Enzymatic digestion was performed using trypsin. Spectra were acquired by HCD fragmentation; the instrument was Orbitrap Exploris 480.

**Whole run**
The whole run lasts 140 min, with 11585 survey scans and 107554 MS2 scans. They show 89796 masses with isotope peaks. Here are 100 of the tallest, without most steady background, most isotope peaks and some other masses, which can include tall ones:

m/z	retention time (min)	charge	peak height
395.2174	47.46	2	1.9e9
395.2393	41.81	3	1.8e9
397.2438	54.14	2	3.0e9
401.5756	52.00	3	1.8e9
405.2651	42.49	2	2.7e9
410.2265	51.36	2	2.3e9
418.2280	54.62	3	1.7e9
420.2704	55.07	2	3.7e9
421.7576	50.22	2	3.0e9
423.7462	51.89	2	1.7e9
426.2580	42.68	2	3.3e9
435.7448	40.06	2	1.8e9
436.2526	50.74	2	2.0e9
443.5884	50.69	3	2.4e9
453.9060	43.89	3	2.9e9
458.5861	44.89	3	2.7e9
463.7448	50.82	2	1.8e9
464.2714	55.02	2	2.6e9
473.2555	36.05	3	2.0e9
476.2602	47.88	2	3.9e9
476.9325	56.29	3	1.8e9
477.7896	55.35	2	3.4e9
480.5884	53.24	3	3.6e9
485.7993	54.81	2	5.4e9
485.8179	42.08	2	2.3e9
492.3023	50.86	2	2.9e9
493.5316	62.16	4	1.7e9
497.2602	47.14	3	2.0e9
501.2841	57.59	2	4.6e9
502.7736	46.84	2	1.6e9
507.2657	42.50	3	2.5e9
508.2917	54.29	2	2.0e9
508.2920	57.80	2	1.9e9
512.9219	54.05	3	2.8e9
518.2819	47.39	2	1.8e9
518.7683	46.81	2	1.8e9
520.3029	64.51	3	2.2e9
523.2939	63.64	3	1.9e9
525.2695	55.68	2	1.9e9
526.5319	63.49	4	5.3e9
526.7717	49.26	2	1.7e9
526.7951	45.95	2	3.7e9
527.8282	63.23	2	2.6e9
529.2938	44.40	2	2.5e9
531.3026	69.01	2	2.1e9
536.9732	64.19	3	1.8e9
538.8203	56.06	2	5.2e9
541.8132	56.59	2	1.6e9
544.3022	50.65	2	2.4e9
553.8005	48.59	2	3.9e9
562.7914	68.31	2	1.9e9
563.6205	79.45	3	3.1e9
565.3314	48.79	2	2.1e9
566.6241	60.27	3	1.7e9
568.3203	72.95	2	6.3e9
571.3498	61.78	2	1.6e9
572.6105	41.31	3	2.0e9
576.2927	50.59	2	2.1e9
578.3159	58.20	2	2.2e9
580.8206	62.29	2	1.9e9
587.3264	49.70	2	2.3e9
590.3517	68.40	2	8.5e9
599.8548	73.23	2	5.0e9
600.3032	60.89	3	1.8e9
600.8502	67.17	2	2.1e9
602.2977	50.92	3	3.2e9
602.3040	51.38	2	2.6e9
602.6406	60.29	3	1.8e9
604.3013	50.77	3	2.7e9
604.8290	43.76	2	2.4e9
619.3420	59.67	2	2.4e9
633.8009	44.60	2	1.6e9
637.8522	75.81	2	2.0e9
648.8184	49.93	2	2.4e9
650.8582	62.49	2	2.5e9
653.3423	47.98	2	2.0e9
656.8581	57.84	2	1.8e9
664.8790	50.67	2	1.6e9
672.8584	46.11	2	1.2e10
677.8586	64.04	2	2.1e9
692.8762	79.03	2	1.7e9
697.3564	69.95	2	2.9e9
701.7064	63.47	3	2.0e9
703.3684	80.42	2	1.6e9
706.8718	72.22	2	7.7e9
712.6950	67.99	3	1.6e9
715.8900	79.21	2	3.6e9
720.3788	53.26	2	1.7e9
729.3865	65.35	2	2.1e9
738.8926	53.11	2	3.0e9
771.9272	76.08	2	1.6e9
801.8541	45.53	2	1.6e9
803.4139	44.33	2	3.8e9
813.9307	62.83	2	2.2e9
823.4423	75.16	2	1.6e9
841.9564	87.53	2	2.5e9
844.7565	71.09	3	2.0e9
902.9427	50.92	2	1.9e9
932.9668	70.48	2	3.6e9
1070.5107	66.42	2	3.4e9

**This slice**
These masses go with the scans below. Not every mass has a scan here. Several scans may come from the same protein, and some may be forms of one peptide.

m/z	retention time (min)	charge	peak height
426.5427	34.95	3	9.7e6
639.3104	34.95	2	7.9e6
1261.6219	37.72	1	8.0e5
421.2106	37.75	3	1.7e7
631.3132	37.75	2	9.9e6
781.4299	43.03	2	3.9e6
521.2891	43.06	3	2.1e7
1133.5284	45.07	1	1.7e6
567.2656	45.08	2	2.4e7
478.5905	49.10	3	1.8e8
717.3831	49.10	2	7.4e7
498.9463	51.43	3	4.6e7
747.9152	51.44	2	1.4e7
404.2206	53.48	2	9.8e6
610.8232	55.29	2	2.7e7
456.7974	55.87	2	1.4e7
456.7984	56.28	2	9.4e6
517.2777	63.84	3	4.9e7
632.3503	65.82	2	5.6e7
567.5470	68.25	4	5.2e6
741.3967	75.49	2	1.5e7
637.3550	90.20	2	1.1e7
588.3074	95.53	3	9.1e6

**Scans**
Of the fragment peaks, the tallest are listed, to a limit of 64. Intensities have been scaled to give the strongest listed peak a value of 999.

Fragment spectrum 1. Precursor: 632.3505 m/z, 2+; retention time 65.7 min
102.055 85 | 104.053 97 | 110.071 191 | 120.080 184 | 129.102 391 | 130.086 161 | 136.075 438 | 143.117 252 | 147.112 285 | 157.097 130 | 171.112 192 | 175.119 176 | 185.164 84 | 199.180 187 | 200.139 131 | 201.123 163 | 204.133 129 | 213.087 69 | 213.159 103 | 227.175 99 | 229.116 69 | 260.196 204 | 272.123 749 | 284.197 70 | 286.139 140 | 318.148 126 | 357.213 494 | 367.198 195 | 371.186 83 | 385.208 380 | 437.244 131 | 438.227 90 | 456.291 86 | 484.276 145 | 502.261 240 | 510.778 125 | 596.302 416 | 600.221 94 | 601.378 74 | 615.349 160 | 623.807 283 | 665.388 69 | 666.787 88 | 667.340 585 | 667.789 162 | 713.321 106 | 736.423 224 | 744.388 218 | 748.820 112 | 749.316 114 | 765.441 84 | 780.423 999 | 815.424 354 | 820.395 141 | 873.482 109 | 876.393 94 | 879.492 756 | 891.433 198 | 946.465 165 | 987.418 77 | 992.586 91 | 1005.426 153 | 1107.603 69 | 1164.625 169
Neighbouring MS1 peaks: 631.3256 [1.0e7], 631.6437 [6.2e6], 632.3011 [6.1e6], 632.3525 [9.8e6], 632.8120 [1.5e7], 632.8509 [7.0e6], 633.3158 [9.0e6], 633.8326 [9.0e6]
Rank 1: VGDIVLAGTAYGK (prob. 99%)
Source protein: Translation initiation factor IF-2 (infB, A0AAQ0LRA3, Bacteroides intestinalis)
Explained peaks: y1 (147.112), y2 (204.133), y3 (367.198), y6 (596.302), y7 (667.340), y8 (780.423), y9 (879.492), y11 (1107.603), y12 (1164.625), b2 (157.097), b3 (272.123), b4 (385.208), b5 (484.276), y1-NH3 (130.086), a2 (129.102), a4 (357.213), int(IV-CO) (185.164), int(DI-CO) (201.123), int(IV) (213.159), int(DI) (229.116), int(VLA) (284.197), int(GDI) (286.139), imm Y (136.075)
Another precursor seems to contribute: EDFHAIYELK, 2+, precursor 632.81. Ions: y2 (260.196), y5 (665.388), b6 (713.321), y6 (736.423), y7 (873.482), b8 (1005.426)

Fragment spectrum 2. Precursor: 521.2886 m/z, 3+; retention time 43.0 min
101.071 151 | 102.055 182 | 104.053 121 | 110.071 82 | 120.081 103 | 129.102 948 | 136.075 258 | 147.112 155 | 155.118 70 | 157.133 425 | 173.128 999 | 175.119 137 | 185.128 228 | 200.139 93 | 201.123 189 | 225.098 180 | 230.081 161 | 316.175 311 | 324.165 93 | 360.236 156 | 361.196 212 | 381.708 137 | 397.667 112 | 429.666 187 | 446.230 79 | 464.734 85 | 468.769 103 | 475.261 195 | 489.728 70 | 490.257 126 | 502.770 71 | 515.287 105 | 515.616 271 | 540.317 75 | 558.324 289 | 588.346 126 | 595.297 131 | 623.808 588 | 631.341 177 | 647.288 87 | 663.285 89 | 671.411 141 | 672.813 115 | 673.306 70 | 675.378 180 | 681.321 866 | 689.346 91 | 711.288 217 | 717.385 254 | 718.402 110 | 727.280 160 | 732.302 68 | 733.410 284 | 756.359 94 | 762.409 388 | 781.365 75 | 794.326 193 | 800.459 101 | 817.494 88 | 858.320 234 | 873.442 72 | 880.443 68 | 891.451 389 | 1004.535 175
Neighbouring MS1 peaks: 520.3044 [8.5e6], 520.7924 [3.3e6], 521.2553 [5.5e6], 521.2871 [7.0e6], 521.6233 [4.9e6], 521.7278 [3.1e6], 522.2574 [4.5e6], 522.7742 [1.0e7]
Rank 1: KATGSIIESSLDKGR (prob. 99%)
Source protein: Translation initiation factor IF-2 (infB, A0AAQ0LRA3, Bacteroides intestinalis)
Explained peaks: y1 (175.119), y3 (360.236), y4 (475.261), y5 (588.346), y6 (675.378), y7 (762.409), y7²⁺ (381.708), y8 (891.451), y8²⁺ (446.230), y9 (1004.535), y9²⁺ (502.770), y12²⁺ (631.341), y14²⁺ (717.385), b2 (200.139), b6 (558.324), b7 (671.411), y8-H2O (873.442), b6-H2O (540.317), prec-H2O³⁺ (515.287), prec-NH3³⁺ (515.616), imm E (102.055)

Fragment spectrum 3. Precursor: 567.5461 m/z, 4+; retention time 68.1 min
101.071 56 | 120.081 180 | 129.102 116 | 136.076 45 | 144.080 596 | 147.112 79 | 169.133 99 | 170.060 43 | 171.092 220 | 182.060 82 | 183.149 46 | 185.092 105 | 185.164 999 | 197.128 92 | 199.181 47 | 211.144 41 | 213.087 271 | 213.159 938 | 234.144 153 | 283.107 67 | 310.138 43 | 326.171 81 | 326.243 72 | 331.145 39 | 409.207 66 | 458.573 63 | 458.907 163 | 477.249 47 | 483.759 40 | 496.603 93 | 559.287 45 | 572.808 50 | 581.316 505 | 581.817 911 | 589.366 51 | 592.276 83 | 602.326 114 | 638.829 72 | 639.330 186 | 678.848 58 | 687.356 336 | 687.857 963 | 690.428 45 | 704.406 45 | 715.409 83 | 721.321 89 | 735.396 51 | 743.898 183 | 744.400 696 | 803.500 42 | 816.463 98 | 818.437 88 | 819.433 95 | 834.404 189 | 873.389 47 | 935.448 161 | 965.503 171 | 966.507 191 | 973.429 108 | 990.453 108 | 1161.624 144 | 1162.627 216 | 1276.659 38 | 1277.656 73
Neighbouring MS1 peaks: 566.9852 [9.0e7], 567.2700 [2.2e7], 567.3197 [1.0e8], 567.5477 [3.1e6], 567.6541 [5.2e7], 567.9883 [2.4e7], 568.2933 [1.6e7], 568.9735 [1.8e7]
Rank 1: no confident match
Some peaks fit a peptide that may have been co-isolated: VILPDPVFNDQKVSK, 3+, precursor 566.98. Ions: y1 (147.112), b2 (213.159), y2 (234.144), b3 (326.243), y5 (589.366), y7 (818.437), y8 (965.503), y10 (1161.624), y11 (1276.659)

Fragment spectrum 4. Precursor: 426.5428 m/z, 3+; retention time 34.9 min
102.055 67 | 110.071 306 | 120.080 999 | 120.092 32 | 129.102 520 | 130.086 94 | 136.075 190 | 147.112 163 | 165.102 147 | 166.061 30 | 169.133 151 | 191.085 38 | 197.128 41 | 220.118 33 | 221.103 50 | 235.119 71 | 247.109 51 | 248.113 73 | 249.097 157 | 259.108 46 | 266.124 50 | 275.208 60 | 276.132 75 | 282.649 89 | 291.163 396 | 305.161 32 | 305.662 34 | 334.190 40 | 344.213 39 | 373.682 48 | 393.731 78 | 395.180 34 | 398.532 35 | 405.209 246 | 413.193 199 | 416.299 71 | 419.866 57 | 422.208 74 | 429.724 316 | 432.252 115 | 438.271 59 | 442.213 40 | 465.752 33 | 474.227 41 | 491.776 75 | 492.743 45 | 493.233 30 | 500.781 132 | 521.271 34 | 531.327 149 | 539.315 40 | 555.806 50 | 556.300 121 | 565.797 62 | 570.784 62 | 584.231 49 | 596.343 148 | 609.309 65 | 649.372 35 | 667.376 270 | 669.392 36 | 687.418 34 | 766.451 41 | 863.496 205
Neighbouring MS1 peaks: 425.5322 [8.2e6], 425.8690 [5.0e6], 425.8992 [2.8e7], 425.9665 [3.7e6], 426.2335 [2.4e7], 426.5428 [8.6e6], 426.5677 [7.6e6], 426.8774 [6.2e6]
Rank 1: M[Oxidation]AENEGVDIRK (prob. 90%)
Source protein: Translation initiation factor IF-2 (infB, A0AAQ0LRA3, Bacteroides intestinalis)
Explained peaks: y1 (147.112), y3 (416.299), y4 (531.327), y6 (687.418), y6²⁺ (344.213), y8²⁺ (465.752), y10²⁺ (565.797), y1-H2O (129.102), y1-NH3 (130.086), y9-H2O²⁺ (521.271), b6-CH4SO (584.231), a2 (191.085), prec-CH4SO³⁺ (405.209), imm E (102.055)
Another precursor seems to contribute: FQHPVAGTYKK, 3+, precursor 425.90. Ions: y2 (275.208), b3 (413.193), y3 (438.271), y5 (596.343), y6 (667.376), y7 (766.451), y8 (863.496)

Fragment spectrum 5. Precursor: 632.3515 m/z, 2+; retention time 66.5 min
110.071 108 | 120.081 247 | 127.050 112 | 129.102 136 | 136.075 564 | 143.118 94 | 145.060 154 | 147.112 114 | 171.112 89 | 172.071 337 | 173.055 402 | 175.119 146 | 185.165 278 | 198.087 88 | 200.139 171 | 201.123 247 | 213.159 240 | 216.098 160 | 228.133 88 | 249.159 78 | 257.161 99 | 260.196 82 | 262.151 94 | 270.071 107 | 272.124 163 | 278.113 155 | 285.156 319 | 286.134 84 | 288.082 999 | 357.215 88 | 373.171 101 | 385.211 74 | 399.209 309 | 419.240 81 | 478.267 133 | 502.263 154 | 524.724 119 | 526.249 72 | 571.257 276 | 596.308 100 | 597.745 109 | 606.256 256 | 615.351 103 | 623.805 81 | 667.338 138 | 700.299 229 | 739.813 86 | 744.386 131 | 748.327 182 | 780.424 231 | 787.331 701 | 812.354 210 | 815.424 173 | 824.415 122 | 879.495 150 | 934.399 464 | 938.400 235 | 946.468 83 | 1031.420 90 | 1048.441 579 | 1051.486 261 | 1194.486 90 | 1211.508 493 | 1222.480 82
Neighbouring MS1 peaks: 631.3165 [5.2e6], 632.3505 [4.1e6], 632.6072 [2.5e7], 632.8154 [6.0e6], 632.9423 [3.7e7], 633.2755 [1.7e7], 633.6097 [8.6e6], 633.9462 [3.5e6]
Same precursor as scan 1. Recurring here: scan 1's b3, b4, y1, y6, y7, y8 and y9.
Rank 1: VGDIVLAGTAYGK (prob. 90%)
Source protein: Translation initiation factor IF-2 (infB, A0AAQ0LRA3, Bacteroides intestinalis)
Explained peaks: y1 (147.112), y6 (596.308), y7 (667.338), y8 (780.424), y9 (879.495), b3 (272.124), b4 (385.211), a2 (129.102), a4 (357.215), imm Y (136.075)
Another precursor seems to contribute: DGDIGNIYNFSEGDHSR, 3+, precursor 632.61. Ions: b2 (173.055), y1 (175.119), y2 (262.151), b3 (288.082), y3 (399.209), y5 (571.257), y6 (700.299), y7 (787.331), y8 (934.399), y9 (1048.441), y10 (1211.508)

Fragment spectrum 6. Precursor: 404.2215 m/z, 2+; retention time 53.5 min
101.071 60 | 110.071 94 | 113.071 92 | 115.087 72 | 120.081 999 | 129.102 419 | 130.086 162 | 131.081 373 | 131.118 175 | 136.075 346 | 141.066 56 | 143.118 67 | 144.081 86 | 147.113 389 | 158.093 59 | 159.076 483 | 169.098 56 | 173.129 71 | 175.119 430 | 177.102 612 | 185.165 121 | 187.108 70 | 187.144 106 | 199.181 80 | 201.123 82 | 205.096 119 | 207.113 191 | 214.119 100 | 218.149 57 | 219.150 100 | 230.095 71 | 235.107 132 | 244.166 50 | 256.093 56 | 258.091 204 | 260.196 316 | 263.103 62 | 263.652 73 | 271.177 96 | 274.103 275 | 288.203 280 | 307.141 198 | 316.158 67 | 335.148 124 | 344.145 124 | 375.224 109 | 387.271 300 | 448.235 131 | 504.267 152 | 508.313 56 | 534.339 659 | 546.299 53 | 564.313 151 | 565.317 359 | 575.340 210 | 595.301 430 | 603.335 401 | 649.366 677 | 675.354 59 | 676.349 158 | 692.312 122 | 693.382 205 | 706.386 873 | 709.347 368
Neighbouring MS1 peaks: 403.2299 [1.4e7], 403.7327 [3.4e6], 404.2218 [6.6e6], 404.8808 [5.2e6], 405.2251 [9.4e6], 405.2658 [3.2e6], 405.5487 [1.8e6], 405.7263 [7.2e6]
Rank 1: no confident match

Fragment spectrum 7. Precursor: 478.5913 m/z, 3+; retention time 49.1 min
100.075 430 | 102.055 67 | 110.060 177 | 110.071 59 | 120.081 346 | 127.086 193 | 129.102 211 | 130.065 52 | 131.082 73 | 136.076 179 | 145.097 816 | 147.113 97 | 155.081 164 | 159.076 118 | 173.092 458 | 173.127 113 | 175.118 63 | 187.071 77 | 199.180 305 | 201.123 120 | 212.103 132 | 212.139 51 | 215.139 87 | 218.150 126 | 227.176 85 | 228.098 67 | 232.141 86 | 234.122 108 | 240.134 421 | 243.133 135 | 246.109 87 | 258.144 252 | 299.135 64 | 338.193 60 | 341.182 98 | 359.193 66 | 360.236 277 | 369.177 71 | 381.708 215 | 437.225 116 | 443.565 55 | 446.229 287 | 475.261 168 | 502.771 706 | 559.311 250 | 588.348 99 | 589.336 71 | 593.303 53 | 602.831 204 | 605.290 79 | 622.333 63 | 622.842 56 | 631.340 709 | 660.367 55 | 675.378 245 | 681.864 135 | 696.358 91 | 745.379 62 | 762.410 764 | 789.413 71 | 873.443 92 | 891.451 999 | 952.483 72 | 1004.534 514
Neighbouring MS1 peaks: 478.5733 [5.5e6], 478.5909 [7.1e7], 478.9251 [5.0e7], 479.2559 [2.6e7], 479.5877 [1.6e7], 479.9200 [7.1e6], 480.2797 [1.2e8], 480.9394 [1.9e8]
Compared with scan 2, this peptide measures about 128.09 Da lighter. The peaks in common include scan 2's y6, y7, y7²⁺, y8, y8²⁺, y9, y9²⁺ and y12²⁺.
Rank 1: ATGSIIESSLDKGR (prob. 99%)
Source protein: Translation initiation factor IF-2 (infB, A0AAQ0LRA3, Bacteroides intestinalis)
Explained peaks: y1 (175.118), y2 (232.141), y3 (360.236), y4 (475.261), y5 (588.348), y6 (675.378), y6²⁺ (338.193), y7 (762.410), y7²⁺ (381.708), y8 (891.451), y8²⁺ (446.229), y9 (1004.534), y9²⁺ (502.771), y10²⁺ (559.311), y11²⁺ (602.831), y12²⁺ (631.340), y13²⁺ (681.864), b2 (173.092), y7-NH3 (745.379), y8-H2O (873.443), y8-H2O²⁺ (437.225), y12-H2O²⁺ (622.333), b2-H2O (155.081), b3-H2O (212.103), b4-H2O (299.135), b12-NH3²⁺ (593.303), a2 (145.097), int(TG-CO) (131.082), int(TG) (159.076), int(SI-CO) (173.127), int(II-CO) (199.180), int(SI) (201.123), int(IE-CO) (215.139), int(II) (227.176), int(TGS-H2O) (228.098), int(GSI-H2O) (240.134), int(IE) (243.133), int(TGS) (246.109), int(GSI) (258.144), int(TGSI) (359.193), imm E (102.055)

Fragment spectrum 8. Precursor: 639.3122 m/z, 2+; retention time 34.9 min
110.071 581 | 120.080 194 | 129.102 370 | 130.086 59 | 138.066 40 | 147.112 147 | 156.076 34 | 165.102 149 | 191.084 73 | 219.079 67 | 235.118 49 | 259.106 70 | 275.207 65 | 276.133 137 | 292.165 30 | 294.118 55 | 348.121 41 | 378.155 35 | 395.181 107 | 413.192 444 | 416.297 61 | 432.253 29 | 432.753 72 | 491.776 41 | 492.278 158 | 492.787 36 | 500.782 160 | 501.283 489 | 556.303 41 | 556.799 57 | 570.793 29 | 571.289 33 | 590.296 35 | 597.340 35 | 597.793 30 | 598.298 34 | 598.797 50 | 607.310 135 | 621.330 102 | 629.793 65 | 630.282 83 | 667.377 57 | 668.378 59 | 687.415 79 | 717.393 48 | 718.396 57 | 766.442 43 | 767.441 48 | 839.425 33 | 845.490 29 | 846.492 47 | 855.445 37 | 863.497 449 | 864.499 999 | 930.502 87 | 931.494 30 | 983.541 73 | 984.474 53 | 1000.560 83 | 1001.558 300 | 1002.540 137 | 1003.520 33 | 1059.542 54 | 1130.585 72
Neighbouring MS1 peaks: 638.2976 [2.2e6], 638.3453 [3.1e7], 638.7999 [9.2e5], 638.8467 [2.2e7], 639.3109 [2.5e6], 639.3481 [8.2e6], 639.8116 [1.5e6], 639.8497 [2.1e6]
Same neutral mass as scan 4, at another charge and at about the same time. The peaks in common include that scan's y1, y3 and y6.
Rank 1: M[Oxidation]AENEGVDIRK (prob. 90%)
Source protein: Translation initiation factor IF-2 (infB, A0AAQ0LRA3, Bacteroides intestinalis)
Explained peaks: y1 (147.112), y3 (416.297), y6 (687.415), y8 (930.502), y9 (1059.542), y10 (1130.585), b2 (219.079), b3 (348.121), y1-H2O (129.102), y1-NH3 (130.086), a2 (191.084), prec-CH4SO²⁺ (607.310)
Another precursor seems to contribute: FQHPVAGTYKK, 2+, precursor 638.34. Ions: y2 (275.207), b2 (276.133), b3 (413.192), y6 (667.377), y7 (766.442), y8 (863.497), y9 (1000.560)

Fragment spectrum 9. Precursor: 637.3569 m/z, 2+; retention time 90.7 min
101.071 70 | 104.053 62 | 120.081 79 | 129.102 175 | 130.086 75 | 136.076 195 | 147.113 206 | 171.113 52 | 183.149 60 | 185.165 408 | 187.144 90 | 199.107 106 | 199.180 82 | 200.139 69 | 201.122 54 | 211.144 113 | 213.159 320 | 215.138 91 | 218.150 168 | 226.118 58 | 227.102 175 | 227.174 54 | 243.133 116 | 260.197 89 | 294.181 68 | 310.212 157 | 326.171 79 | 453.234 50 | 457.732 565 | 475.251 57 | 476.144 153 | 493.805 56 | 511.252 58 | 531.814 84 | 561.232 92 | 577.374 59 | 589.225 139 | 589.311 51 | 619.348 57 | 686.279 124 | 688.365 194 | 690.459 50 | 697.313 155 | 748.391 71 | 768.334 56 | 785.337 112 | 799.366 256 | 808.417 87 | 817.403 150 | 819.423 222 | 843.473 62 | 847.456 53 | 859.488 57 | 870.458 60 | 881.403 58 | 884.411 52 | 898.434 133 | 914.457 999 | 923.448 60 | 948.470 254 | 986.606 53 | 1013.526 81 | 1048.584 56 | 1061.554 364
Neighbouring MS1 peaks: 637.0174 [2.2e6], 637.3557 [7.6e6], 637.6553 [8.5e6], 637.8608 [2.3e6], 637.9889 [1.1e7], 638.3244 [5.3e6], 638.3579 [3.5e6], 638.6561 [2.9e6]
Rank 1: VLLEAEMLDLK (prob. 99%)
Source protein: Translation initiation factor IF-2 (infB, A0AAQ0LRA3, Bacteroides intestinalis)
Explained peaks: y1 (147.113), y2 (260.197), y5 (619.348), y6 (748.391), y7 (819.423), y8 (948.470), y9 (1061.554), b2 (213.159), y1-H2O (129.102), y1-NH3 (130.086), a2 (185.165), imm M (104.053)
Another precursor seems to contribute: MDNDIPLVVPEVNAADAK, 3+, precursor 637.65. Ions: y2 (218.150), y5 (475.251), b4 (476.144), b5 (589.225), b6 (686.279), y7 (688.365), b7 (799.366), y8 (817.403), b8 (898.434), y9 (914.457), y10 (1013.526)

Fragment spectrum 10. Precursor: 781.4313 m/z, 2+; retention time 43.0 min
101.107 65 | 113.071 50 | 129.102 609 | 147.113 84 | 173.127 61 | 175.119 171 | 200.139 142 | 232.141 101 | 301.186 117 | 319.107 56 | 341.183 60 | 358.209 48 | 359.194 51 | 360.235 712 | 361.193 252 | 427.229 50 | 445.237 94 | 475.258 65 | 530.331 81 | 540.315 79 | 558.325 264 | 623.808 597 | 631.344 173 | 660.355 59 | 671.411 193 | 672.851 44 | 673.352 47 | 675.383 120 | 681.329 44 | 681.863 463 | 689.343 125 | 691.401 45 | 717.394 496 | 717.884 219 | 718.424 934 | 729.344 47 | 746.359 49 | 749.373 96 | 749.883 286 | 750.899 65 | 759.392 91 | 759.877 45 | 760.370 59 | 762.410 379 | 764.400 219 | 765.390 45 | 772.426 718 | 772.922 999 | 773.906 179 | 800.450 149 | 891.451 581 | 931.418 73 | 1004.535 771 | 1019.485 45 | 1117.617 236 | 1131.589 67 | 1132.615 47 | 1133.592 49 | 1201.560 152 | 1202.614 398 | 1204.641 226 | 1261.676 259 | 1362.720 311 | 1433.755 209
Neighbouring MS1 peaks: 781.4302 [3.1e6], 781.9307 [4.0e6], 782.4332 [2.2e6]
Same neutral mass as scan 2, at another charge and at about the same time. Recurring here: scan 2's y1, y3, y4, y6, y7, y8, y9 and y12²⁺.
Rank 1: KATGSIIESSLDKGR (prob. 99%)
Source protein: Translation initiation factor IF-2 (infB, A0AAQ0LRA3, Bacteroides intestinalis)
Explained peaks: y1 (175.119), y2 (232.141), y3 (360.235), y4 (475.258), y6 (675.383), y7 (762.410), y8 (891.451), y9 (1004.535), y10 (1117.617), y11 (1204.641), y12 (1261.676), y12²⁺ (631.344), y13 (1362.720), y13²⁺ (681.863), y14 (1433.755), b2 (200.139), b3 (301.186), b4 (358.209), b5 (445.237), b6 (558.325), b7 (671.411), b8 (800.450), b12 (1202.614), y13-H2O²⁺ (672.851), y13-NH3²⁺ (673.352), b4-NH3 (341.183), b5-H2O (427.229), b6-H2O (540.315), a1 (101.107), a6 (530.331), prec-H2O²⁺ (772.426), prec-NH3²⁺ (772.922), int(TGSI) (359.194)

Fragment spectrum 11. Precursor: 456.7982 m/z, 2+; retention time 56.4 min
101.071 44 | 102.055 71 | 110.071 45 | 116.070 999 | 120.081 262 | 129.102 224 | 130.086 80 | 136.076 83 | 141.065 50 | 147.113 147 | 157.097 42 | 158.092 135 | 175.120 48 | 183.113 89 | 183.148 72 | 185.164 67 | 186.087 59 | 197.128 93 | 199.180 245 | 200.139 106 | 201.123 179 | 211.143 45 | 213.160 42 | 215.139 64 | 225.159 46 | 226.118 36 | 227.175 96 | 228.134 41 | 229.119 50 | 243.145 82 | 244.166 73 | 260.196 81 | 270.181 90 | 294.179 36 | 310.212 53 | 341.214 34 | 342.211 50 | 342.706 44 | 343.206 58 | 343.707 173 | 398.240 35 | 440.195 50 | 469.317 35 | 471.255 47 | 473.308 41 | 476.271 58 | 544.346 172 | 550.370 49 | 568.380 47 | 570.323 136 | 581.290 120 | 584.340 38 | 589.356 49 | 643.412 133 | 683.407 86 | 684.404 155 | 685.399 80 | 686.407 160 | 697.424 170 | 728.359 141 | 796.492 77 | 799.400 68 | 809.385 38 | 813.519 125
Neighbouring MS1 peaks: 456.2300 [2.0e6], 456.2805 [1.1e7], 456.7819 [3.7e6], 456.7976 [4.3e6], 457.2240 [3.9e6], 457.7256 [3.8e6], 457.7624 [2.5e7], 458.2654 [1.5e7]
Rank 1: VGLVAGAVVK (prob. 99%)
Source protein: Translation initiation factor IF-2 (infB, A0AAQ0LRA3, Bacteroides intestinalis)
Explained peaks: y1 (147.113), y5 (473.308), y6 (544.346), y7 (643.412), y9 (813.519), b2 (157.097), b3 (270.181), y1-NH3 (130.086), y9-NH3 (796.492), a2 (129.102)

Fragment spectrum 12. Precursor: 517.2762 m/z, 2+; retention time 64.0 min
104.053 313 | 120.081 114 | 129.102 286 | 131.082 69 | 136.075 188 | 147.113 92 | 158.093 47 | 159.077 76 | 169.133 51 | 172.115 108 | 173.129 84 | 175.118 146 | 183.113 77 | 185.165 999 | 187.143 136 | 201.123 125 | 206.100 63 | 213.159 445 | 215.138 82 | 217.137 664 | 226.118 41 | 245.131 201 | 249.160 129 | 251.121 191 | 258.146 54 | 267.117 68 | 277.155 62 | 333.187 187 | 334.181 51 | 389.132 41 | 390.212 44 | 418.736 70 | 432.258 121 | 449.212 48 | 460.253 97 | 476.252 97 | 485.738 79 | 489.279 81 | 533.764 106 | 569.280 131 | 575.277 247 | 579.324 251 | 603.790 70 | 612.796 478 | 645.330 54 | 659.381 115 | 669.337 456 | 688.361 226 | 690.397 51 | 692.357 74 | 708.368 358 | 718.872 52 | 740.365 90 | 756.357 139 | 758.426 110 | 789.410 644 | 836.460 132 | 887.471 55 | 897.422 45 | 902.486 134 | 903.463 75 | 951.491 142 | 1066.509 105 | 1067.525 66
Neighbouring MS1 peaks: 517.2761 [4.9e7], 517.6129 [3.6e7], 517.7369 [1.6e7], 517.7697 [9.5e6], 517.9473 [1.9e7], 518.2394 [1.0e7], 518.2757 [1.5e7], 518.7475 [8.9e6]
Rank 1: MLTLDEVGR (prob. 90%)
Source protein: Translation initiation factor IF-2 (infB, A0AAQ0LRA3, Bacteroides intestinalis)
Explained peaks: y1 (175.118), y4 (460.253), y5 (575.277), y6 (688.361), y7 (789.410), y8 (902.486), b2 (245.131), y1-NH3 (158.093), a2 (217.137), imm M (104.053)

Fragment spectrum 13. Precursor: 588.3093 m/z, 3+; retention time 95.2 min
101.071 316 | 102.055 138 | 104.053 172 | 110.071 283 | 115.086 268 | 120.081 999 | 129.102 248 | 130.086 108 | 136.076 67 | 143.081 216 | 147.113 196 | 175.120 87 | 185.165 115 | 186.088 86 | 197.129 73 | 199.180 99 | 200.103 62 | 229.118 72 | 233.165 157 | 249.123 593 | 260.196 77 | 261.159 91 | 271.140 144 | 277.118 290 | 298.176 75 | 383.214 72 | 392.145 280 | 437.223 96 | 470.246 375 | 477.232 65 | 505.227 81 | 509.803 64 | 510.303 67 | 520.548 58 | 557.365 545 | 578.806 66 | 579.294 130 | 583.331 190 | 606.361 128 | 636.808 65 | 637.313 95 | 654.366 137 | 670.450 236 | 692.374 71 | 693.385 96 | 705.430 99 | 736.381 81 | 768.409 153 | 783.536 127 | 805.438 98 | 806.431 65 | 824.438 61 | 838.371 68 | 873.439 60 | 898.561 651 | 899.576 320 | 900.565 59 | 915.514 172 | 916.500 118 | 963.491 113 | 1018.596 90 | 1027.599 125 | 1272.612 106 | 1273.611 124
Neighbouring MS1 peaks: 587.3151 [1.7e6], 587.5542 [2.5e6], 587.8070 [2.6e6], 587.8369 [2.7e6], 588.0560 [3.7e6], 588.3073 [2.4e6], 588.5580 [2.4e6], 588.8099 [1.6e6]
Rank 1: none found
Some peaks fit a peptide that may have been co-isolated: FEDLLPSIIK, 2+, precursor 587.84. Ions: y1 (147.113), y2 (260.196), b2 (277.118), b3 (392.145), b4 (505.227), y5 (557.365), y6 (670.450), y7 (783.536), y8 (898.561), y9 (1027.599)

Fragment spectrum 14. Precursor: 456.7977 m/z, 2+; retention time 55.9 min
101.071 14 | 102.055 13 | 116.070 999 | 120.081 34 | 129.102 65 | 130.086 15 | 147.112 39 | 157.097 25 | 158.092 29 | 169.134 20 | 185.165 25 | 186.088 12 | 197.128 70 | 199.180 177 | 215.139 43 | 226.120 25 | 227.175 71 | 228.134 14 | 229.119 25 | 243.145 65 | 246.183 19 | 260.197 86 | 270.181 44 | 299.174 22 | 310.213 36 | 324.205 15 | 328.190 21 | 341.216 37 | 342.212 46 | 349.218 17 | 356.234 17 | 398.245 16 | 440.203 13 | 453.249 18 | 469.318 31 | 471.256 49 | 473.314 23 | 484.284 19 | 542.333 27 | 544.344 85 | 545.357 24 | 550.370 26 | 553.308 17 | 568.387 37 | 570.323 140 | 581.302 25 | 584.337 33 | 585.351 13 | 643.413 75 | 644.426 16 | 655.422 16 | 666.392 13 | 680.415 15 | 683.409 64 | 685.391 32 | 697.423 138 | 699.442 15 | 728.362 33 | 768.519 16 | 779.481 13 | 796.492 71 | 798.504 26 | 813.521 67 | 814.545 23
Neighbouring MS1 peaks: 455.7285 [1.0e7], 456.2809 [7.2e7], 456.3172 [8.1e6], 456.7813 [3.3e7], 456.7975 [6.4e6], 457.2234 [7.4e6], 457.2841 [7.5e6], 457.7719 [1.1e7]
The same precursor as scan 11. Shared peaks include scan 11's b2, b3, y1, y5, y6, y7 and y9.
Rank 1: VGLVAGAVVK (prob. 99%)
Source protein: Translation initiation factor IF-2 (infB, A0AAQ0LRA3, Bacteroides intestinalis)
Explained peaks: y1 (147.112), y2 (246.183), y5 (473.314), y6 (544.344), y7 (643.413), y9 (813.521), b2 (157.097), b3 (270.181), y1-NH3 (130.086), y9-NH3 (796.492), a2 (129.102)

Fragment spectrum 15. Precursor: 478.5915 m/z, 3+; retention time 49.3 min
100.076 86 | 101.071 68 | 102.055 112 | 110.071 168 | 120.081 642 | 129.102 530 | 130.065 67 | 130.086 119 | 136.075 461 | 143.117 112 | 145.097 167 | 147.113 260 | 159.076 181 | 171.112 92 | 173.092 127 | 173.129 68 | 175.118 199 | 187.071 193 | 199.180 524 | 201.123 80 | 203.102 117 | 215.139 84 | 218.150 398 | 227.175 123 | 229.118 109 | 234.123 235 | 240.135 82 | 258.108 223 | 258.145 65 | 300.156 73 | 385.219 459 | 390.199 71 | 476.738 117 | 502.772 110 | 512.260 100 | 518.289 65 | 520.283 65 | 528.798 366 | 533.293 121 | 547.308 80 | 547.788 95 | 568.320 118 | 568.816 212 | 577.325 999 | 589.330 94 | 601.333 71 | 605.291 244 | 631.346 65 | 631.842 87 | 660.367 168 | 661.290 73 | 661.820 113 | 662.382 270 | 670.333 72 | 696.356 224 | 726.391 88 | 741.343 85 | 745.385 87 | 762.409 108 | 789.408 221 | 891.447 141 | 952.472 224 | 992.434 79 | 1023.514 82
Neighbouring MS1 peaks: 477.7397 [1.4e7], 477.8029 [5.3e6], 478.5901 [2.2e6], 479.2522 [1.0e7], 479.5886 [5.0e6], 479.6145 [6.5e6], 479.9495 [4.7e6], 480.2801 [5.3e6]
The same precursor as scan 7 and at about the same time. Shared peaks include scan 7's b2, y1, y7, y8, y9²⁺ and y12²⁺.
Rank 1: ATGSIIESSLDKGR (prob. 90%)
Source protein: Translation initiation factor IF-2 (infB, A0AAQ0LRA3, Bacteroides intestinalis)
Explained peaks: y1 (175.118), y7 (762.409), y8 (891.447), y9²⁺ (502.772), y12²⁺ (631.346), b2 (173.092), y7-NH3 (745.385), a2 (145.097), imm E (102.055), y12²⁺+i (631.842)
Another precursor seems to contribute: ILDAAYEAAKGDAK, 3+, precursor 479.25. Ions: y1 (147.113), y2 (218.150), b2 (227.175), y4 (390.199), y5 (518.289), y6 (589.330), y7 (660.367), y8 (789.408), y9 (952.472), y10 (1023.514)

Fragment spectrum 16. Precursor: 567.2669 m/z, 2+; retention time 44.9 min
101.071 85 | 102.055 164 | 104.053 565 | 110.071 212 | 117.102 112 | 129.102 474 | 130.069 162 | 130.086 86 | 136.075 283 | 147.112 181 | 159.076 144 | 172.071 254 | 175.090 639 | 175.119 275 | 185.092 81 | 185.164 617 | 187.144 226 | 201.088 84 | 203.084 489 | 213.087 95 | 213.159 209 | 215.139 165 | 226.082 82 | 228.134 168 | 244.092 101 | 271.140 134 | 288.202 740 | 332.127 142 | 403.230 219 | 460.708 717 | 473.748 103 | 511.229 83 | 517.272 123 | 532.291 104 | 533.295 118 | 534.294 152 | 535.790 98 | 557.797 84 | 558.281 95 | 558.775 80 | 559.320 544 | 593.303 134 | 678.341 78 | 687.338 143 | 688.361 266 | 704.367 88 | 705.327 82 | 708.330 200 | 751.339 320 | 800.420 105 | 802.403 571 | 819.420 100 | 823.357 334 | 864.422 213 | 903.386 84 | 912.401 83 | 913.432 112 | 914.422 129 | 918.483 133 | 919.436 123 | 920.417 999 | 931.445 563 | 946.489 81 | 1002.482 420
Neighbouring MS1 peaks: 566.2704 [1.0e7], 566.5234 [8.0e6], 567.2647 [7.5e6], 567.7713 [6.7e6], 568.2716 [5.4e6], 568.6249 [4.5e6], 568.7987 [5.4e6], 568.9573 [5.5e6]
Rank 1: MAENEGVDIR (prob. 99%)
Source protein: Translation initiation factor IF-2 (infB, A0AAQ0LRA3, Bacteroides intestinalis)
Explained peaks: y1 (175.119), y2 (288.202), y3 (403.230), y5 (559.320), y6 (688.361), y7 (802.403), y8 (931.445), y9 (1002.482), b2 (203.084), b3 (332.127), y8-H2O (913.432), y8-NH3 (914.422), a2 (175.090), imm E (102.055), imm M (104.053)

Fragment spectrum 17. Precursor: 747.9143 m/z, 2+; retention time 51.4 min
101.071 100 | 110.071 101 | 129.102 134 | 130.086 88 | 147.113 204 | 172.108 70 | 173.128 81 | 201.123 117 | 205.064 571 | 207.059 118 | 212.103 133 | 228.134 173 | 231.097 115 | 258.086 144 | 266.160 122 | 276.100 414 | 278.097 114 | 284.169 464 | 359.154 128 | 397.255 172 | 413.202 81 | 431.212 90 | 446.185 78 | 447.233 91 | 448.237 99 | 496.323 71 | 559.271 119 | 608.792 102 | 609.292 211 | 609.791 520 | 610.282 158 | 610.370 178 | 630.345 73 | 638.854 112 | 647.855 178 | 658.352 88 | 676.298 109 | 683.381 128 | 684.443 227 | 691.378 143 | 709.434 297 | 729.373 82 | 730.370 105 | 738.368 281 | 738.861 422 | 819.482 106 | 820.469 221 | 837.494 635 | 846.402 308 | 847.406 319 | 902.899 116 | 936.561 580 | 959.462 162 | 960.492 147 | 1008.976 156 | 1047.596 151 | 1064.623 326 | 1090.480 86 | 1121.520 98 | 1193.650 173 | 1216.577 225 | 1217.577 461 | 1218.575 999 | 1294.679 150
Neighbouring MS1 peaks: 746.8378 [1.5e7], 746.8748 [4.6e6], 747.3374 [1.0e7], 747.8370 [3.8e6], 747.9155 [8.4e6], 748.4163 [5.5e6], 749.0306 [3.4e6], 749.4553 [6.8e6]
Rank 1: LSTEQVQVNVIHK (prob. 99%)
Source protein: Translation initiation factor IF-2 (infB, A0AAQ0LRA3, Bacteroides intestinalis)
Explained peaks: y1 (147.113), y2 (284.169), y3 (397.255), y4 (496.323), y5 (610.370), y6 (709.434), y7 (837.494), y8 (936.561), y9 (1064.623), y10 (1193.650), y11²⁺ (647.855), y12²⁺ (691.378), b2 (201.123), b4 (431.212), b5 (559.271), y1-H2O (129.102), y1-NH3 (130.086), y2-H2O (266.160), y7-NH3 (820.469), y9-NH3 (1047.596), y11-H2O²⁺ (638.854), b4-H2O (413.202), a2 (173.128), int(TEQ) (359.154), int(STEQ) (446.185), imm Q (101.071), imm H (110.071)
Another precursor seems to contribute: M[Oxidation]GAPC[Carbamidomethyl]IGINDSGGAR, 2+, precursor 746.34. Ions: b2 (205.064), b3 (276.100), y5 (447.233), y7 (676.298), y9 (846.402), y12 (1216.577)

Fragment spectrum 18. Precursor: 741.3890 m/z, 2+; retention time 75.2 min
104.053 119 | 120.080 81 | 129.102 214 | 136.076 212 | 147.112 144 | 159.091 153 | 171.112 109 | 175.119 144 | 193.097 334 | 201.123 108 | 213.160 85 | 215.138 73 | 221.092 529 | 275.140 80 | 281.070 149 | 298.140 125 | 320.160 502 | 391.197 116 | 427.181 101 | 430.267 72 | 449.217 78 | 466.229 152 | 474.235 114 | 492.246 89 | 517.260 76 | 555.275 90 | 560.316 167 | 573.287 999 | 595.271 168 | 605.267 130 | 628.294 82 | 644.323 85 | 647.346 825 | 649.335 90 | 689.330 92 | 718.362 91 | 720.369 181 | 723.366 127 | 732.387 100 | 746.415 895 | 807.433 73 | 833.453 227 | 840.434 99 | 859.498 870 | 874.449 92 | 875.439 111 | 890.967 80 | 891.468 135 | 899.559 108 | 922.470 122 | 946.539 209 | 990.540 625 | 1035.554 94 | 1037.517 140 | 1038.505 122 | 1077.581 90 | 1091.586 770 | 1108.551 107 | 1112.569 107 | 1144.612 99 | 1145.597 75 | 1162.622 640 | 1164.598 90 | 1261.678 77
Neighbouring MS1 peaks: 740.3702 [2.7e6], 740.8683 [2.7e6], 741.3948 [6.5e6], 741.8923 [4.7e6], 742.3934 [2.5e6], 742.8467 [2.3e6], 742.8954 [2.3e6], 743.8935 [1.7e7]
Rank 1: GYVATMLVSNGTLR (prob. 99%)
Source protein: Translation initiation factor IF-2 (infB, A0AAQ0LRA3, Bacteroides intestinalis)
Explained peaks: y1 (175.119), y5 (560.316), y6 (647.346), y7 (746.415), y8 (859.498), y9 (990.540), y10 (1091.586), y11 (1162.622), b2 (221.092), b3 (320.160), b4 (391.197), b5 (492.246), b9 (922.470), y11-H2O (1144.612), y11-NH3 (1145.597), b5-H2O (474.235), b7-H2O (718.362), a2 (193.097), prec-H2O²⁺ (732.387), int(VA) (171.112), int(LV) (213.160), int(TL) (215.138), imm M (104.053), imm Y (136.076)

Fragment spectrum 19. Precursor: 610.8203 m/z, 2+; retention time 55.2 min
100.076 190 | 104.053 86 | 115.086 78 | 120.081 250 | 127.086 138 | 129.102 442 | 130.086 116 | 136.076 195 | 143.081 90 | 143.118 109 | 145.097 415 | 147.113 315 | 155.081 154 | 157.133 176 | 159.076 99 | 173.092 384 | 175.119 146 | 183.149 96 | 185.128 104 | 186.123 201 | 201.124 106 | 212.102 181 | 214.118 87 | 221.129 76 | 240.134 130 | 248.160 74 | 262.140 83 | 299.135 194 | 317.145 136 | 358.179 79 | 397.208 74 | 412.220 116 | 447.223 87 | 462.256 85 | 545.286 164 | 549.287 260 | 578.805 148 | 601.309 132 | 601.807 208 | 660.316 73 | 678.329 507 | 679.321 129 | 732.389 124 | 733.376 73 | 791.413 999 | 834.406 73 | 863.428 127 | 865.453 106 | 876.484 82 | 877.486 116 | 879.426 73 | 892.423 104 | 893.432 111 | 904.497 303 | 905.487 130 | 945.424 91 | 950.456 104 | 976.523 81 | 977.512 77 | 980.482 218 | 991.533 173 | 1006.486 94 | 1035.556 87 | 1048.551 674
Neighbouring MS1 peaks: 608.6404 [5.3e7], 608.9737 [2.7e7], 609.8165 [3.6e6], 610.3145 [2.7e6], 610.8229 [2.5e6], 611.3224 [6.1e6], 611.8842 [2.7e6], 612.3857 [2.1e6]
Compared with scan 7, the neutral mass is about 213.13 Da lighter. The peaks in common include scan 7's b2. Shifted by that mass: that scan's y3 to 147.113 (y1 here), y4 to 262.140 (y2 here), y6 to 462.256 (y4 here), y7 to 549.287 (y5 here), y8 to 678.329 (y6 here).
Rank 1: ATGSIIESSLDK (prob. 99%)
Source protein: Translation initiation factor IF-2 (infB, A0AAQ0LRA3, Bacteroides intestinalis)
Explained peaks: y1 (147.113), y2 (262.140), y4 (462.256), y5 (549.287), y6 (678.329), y7 (791.413), y8 (904.497), y9 (991.533), y10 (1048.551), b2 (173.092), b4 (317.145), y1-H2O (129.102), y1-NH3 (130.086), y6-H2O (660.316), b2-H2O (155.081), b3-H2O (212.102), b4-H2O (299.135), b5-H2O (412.220), a2 (145.097), int(TG) (159.076), int(SI) (201.124)

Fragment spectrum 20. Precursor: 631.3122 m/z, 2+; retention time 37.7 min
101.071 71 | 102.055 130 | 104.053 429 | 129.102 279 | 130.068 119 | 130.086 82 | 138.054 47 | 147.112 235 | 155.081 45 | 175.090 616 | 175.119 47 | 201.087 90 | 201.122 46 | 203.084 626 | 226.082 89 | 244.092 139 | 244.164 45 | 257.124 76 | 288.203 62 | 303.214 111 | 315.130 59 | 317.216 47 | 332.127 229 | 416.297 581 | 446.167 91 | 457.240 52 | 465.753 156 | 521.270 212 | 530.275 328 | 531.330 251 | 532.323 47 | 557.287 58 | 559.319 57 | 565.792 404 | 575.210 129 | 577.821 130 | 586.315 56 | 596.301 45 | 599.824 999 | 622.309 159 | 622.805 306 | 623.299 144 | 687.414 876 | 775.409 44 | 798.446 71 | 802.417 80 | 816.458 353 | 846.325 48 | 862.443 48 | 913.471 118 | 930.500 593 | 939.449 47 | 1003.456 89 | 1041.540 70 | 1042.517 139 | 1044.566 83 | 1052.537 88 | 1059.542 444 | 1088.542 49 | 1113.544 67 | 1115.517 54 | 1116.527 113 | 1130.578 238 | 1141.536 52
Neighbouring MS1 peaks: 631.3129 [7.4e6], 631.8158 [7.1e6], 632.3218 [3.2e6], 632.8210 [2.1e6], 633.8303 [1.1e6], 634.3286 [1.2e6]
Against scan 4, the neutral mass is about 16.00 Da lighter. The peaks in common include that scan's y1, y3, y6, y8²⁺ and y10²⁺.
Rank 1: MAENEGVDIRK (prob. 99%)
Source protein: Translation initiation factor IF-2 (infB, A0AAQ0LRA3, Bacteroides intestinalis)
Explained peaks: y1 (147.112), y2 (303.214), y3 (416.297), y6 (687.414), y7 (816.458), y8 (930.500), y8²⁺ (465.753), y9 (1059.542), y9²⁺ (530.275), y10 (1130.578), y10²⁺ (565.792), b2 (203.084), b3 (332.127), b4 (446.167), b5 (575.210), b8 (846.325), b10 (1115.517), y1-H2O (129.102), y1-NH3 (130.086), y7-H2O (798.446), y8-NH3 (913.471), y8-NH3²⁺ (457.240), y9-H2O (1041.540), y9-NH3 (1042.517), y9-H2O²⁺ (521.270), y10-NH3 (1113.544), a2 (175.090), prec-H2O²⁺ (622.309), prec-NH3²⁺ (622.805), int(AE) (201.087), int(EN-H2O) (226.082), int(EN) (244.092), int(AEN) (315.130), imm E (102.055), imm M (104.053)
Another precursor seems to contribute: AM[Oxidation]ELAREEGIK, 2+, precursor 631.82. Ions: y3 (317.216), b9 (1003.456), y9 (1044.566), b10 (1116.527)

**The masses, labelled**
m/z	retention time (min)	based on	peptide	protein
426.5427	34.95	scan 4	M[Oxidation]AENEGVDIRK	infB
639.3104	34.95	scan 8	M[Oxidation]AENEGVDIRK	infB
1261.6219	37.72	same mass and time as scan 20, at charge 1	MAENEGVDIRK	infB
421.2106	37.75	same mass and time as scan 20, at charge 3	MAENEGVDIRK	infB
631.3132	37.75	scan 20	MAENEGVDIRK	infB
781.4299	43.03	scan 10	KATGSIIESSLDKGR	infB
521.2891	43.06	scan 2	KATGSIIESSLDKGR	infB
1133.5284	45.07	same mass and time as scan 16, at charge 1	MAENEGVDIR	infB
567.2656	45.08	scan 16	MAENEGVDIR	infB
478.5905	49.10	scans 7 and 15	ATGSIIESSLDKGR	infB
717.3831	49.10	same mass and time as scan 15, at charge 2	ATGSIIESSLDKGR	infB
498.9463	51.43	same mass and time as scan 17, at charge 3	LSTEQVQVNVIHK	infB
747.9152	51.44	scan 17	LSTEQVQVNVIHK	infB
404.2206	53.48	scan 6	unlabelled	-
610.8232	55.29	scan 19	ATGSIIESSLDK	infB
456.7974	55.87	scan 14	VGLVAGAVVK	infB
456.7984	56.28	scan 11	VGLVAGAVVK	infB
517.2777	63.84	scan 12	MLTLDEVGR	infB
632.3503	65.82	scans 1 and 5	VGDIVLAGTAYGK	infB
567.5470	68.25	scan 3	unlabelled	-
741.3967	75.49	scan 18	GYVATMLVSNGTLR	infB
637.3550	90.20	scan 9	VLLEAEMLDLK	infB
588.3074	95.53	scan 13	unlabelled	-

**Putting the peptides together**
- Scans 1, 2, 4, 5, 7, 8, 9, 10, 11, 12, 14, 15, 16, 17, 18, 19 and 20: 11 peptides of Translation initiation factor IF-2 (infB, A0AAQ0LRA3, Bacteroides intestinalis). These scans cover residues 687-697, 703-744, 810-818, 850-862, 896-906 and 948-957 of its 1028 residues.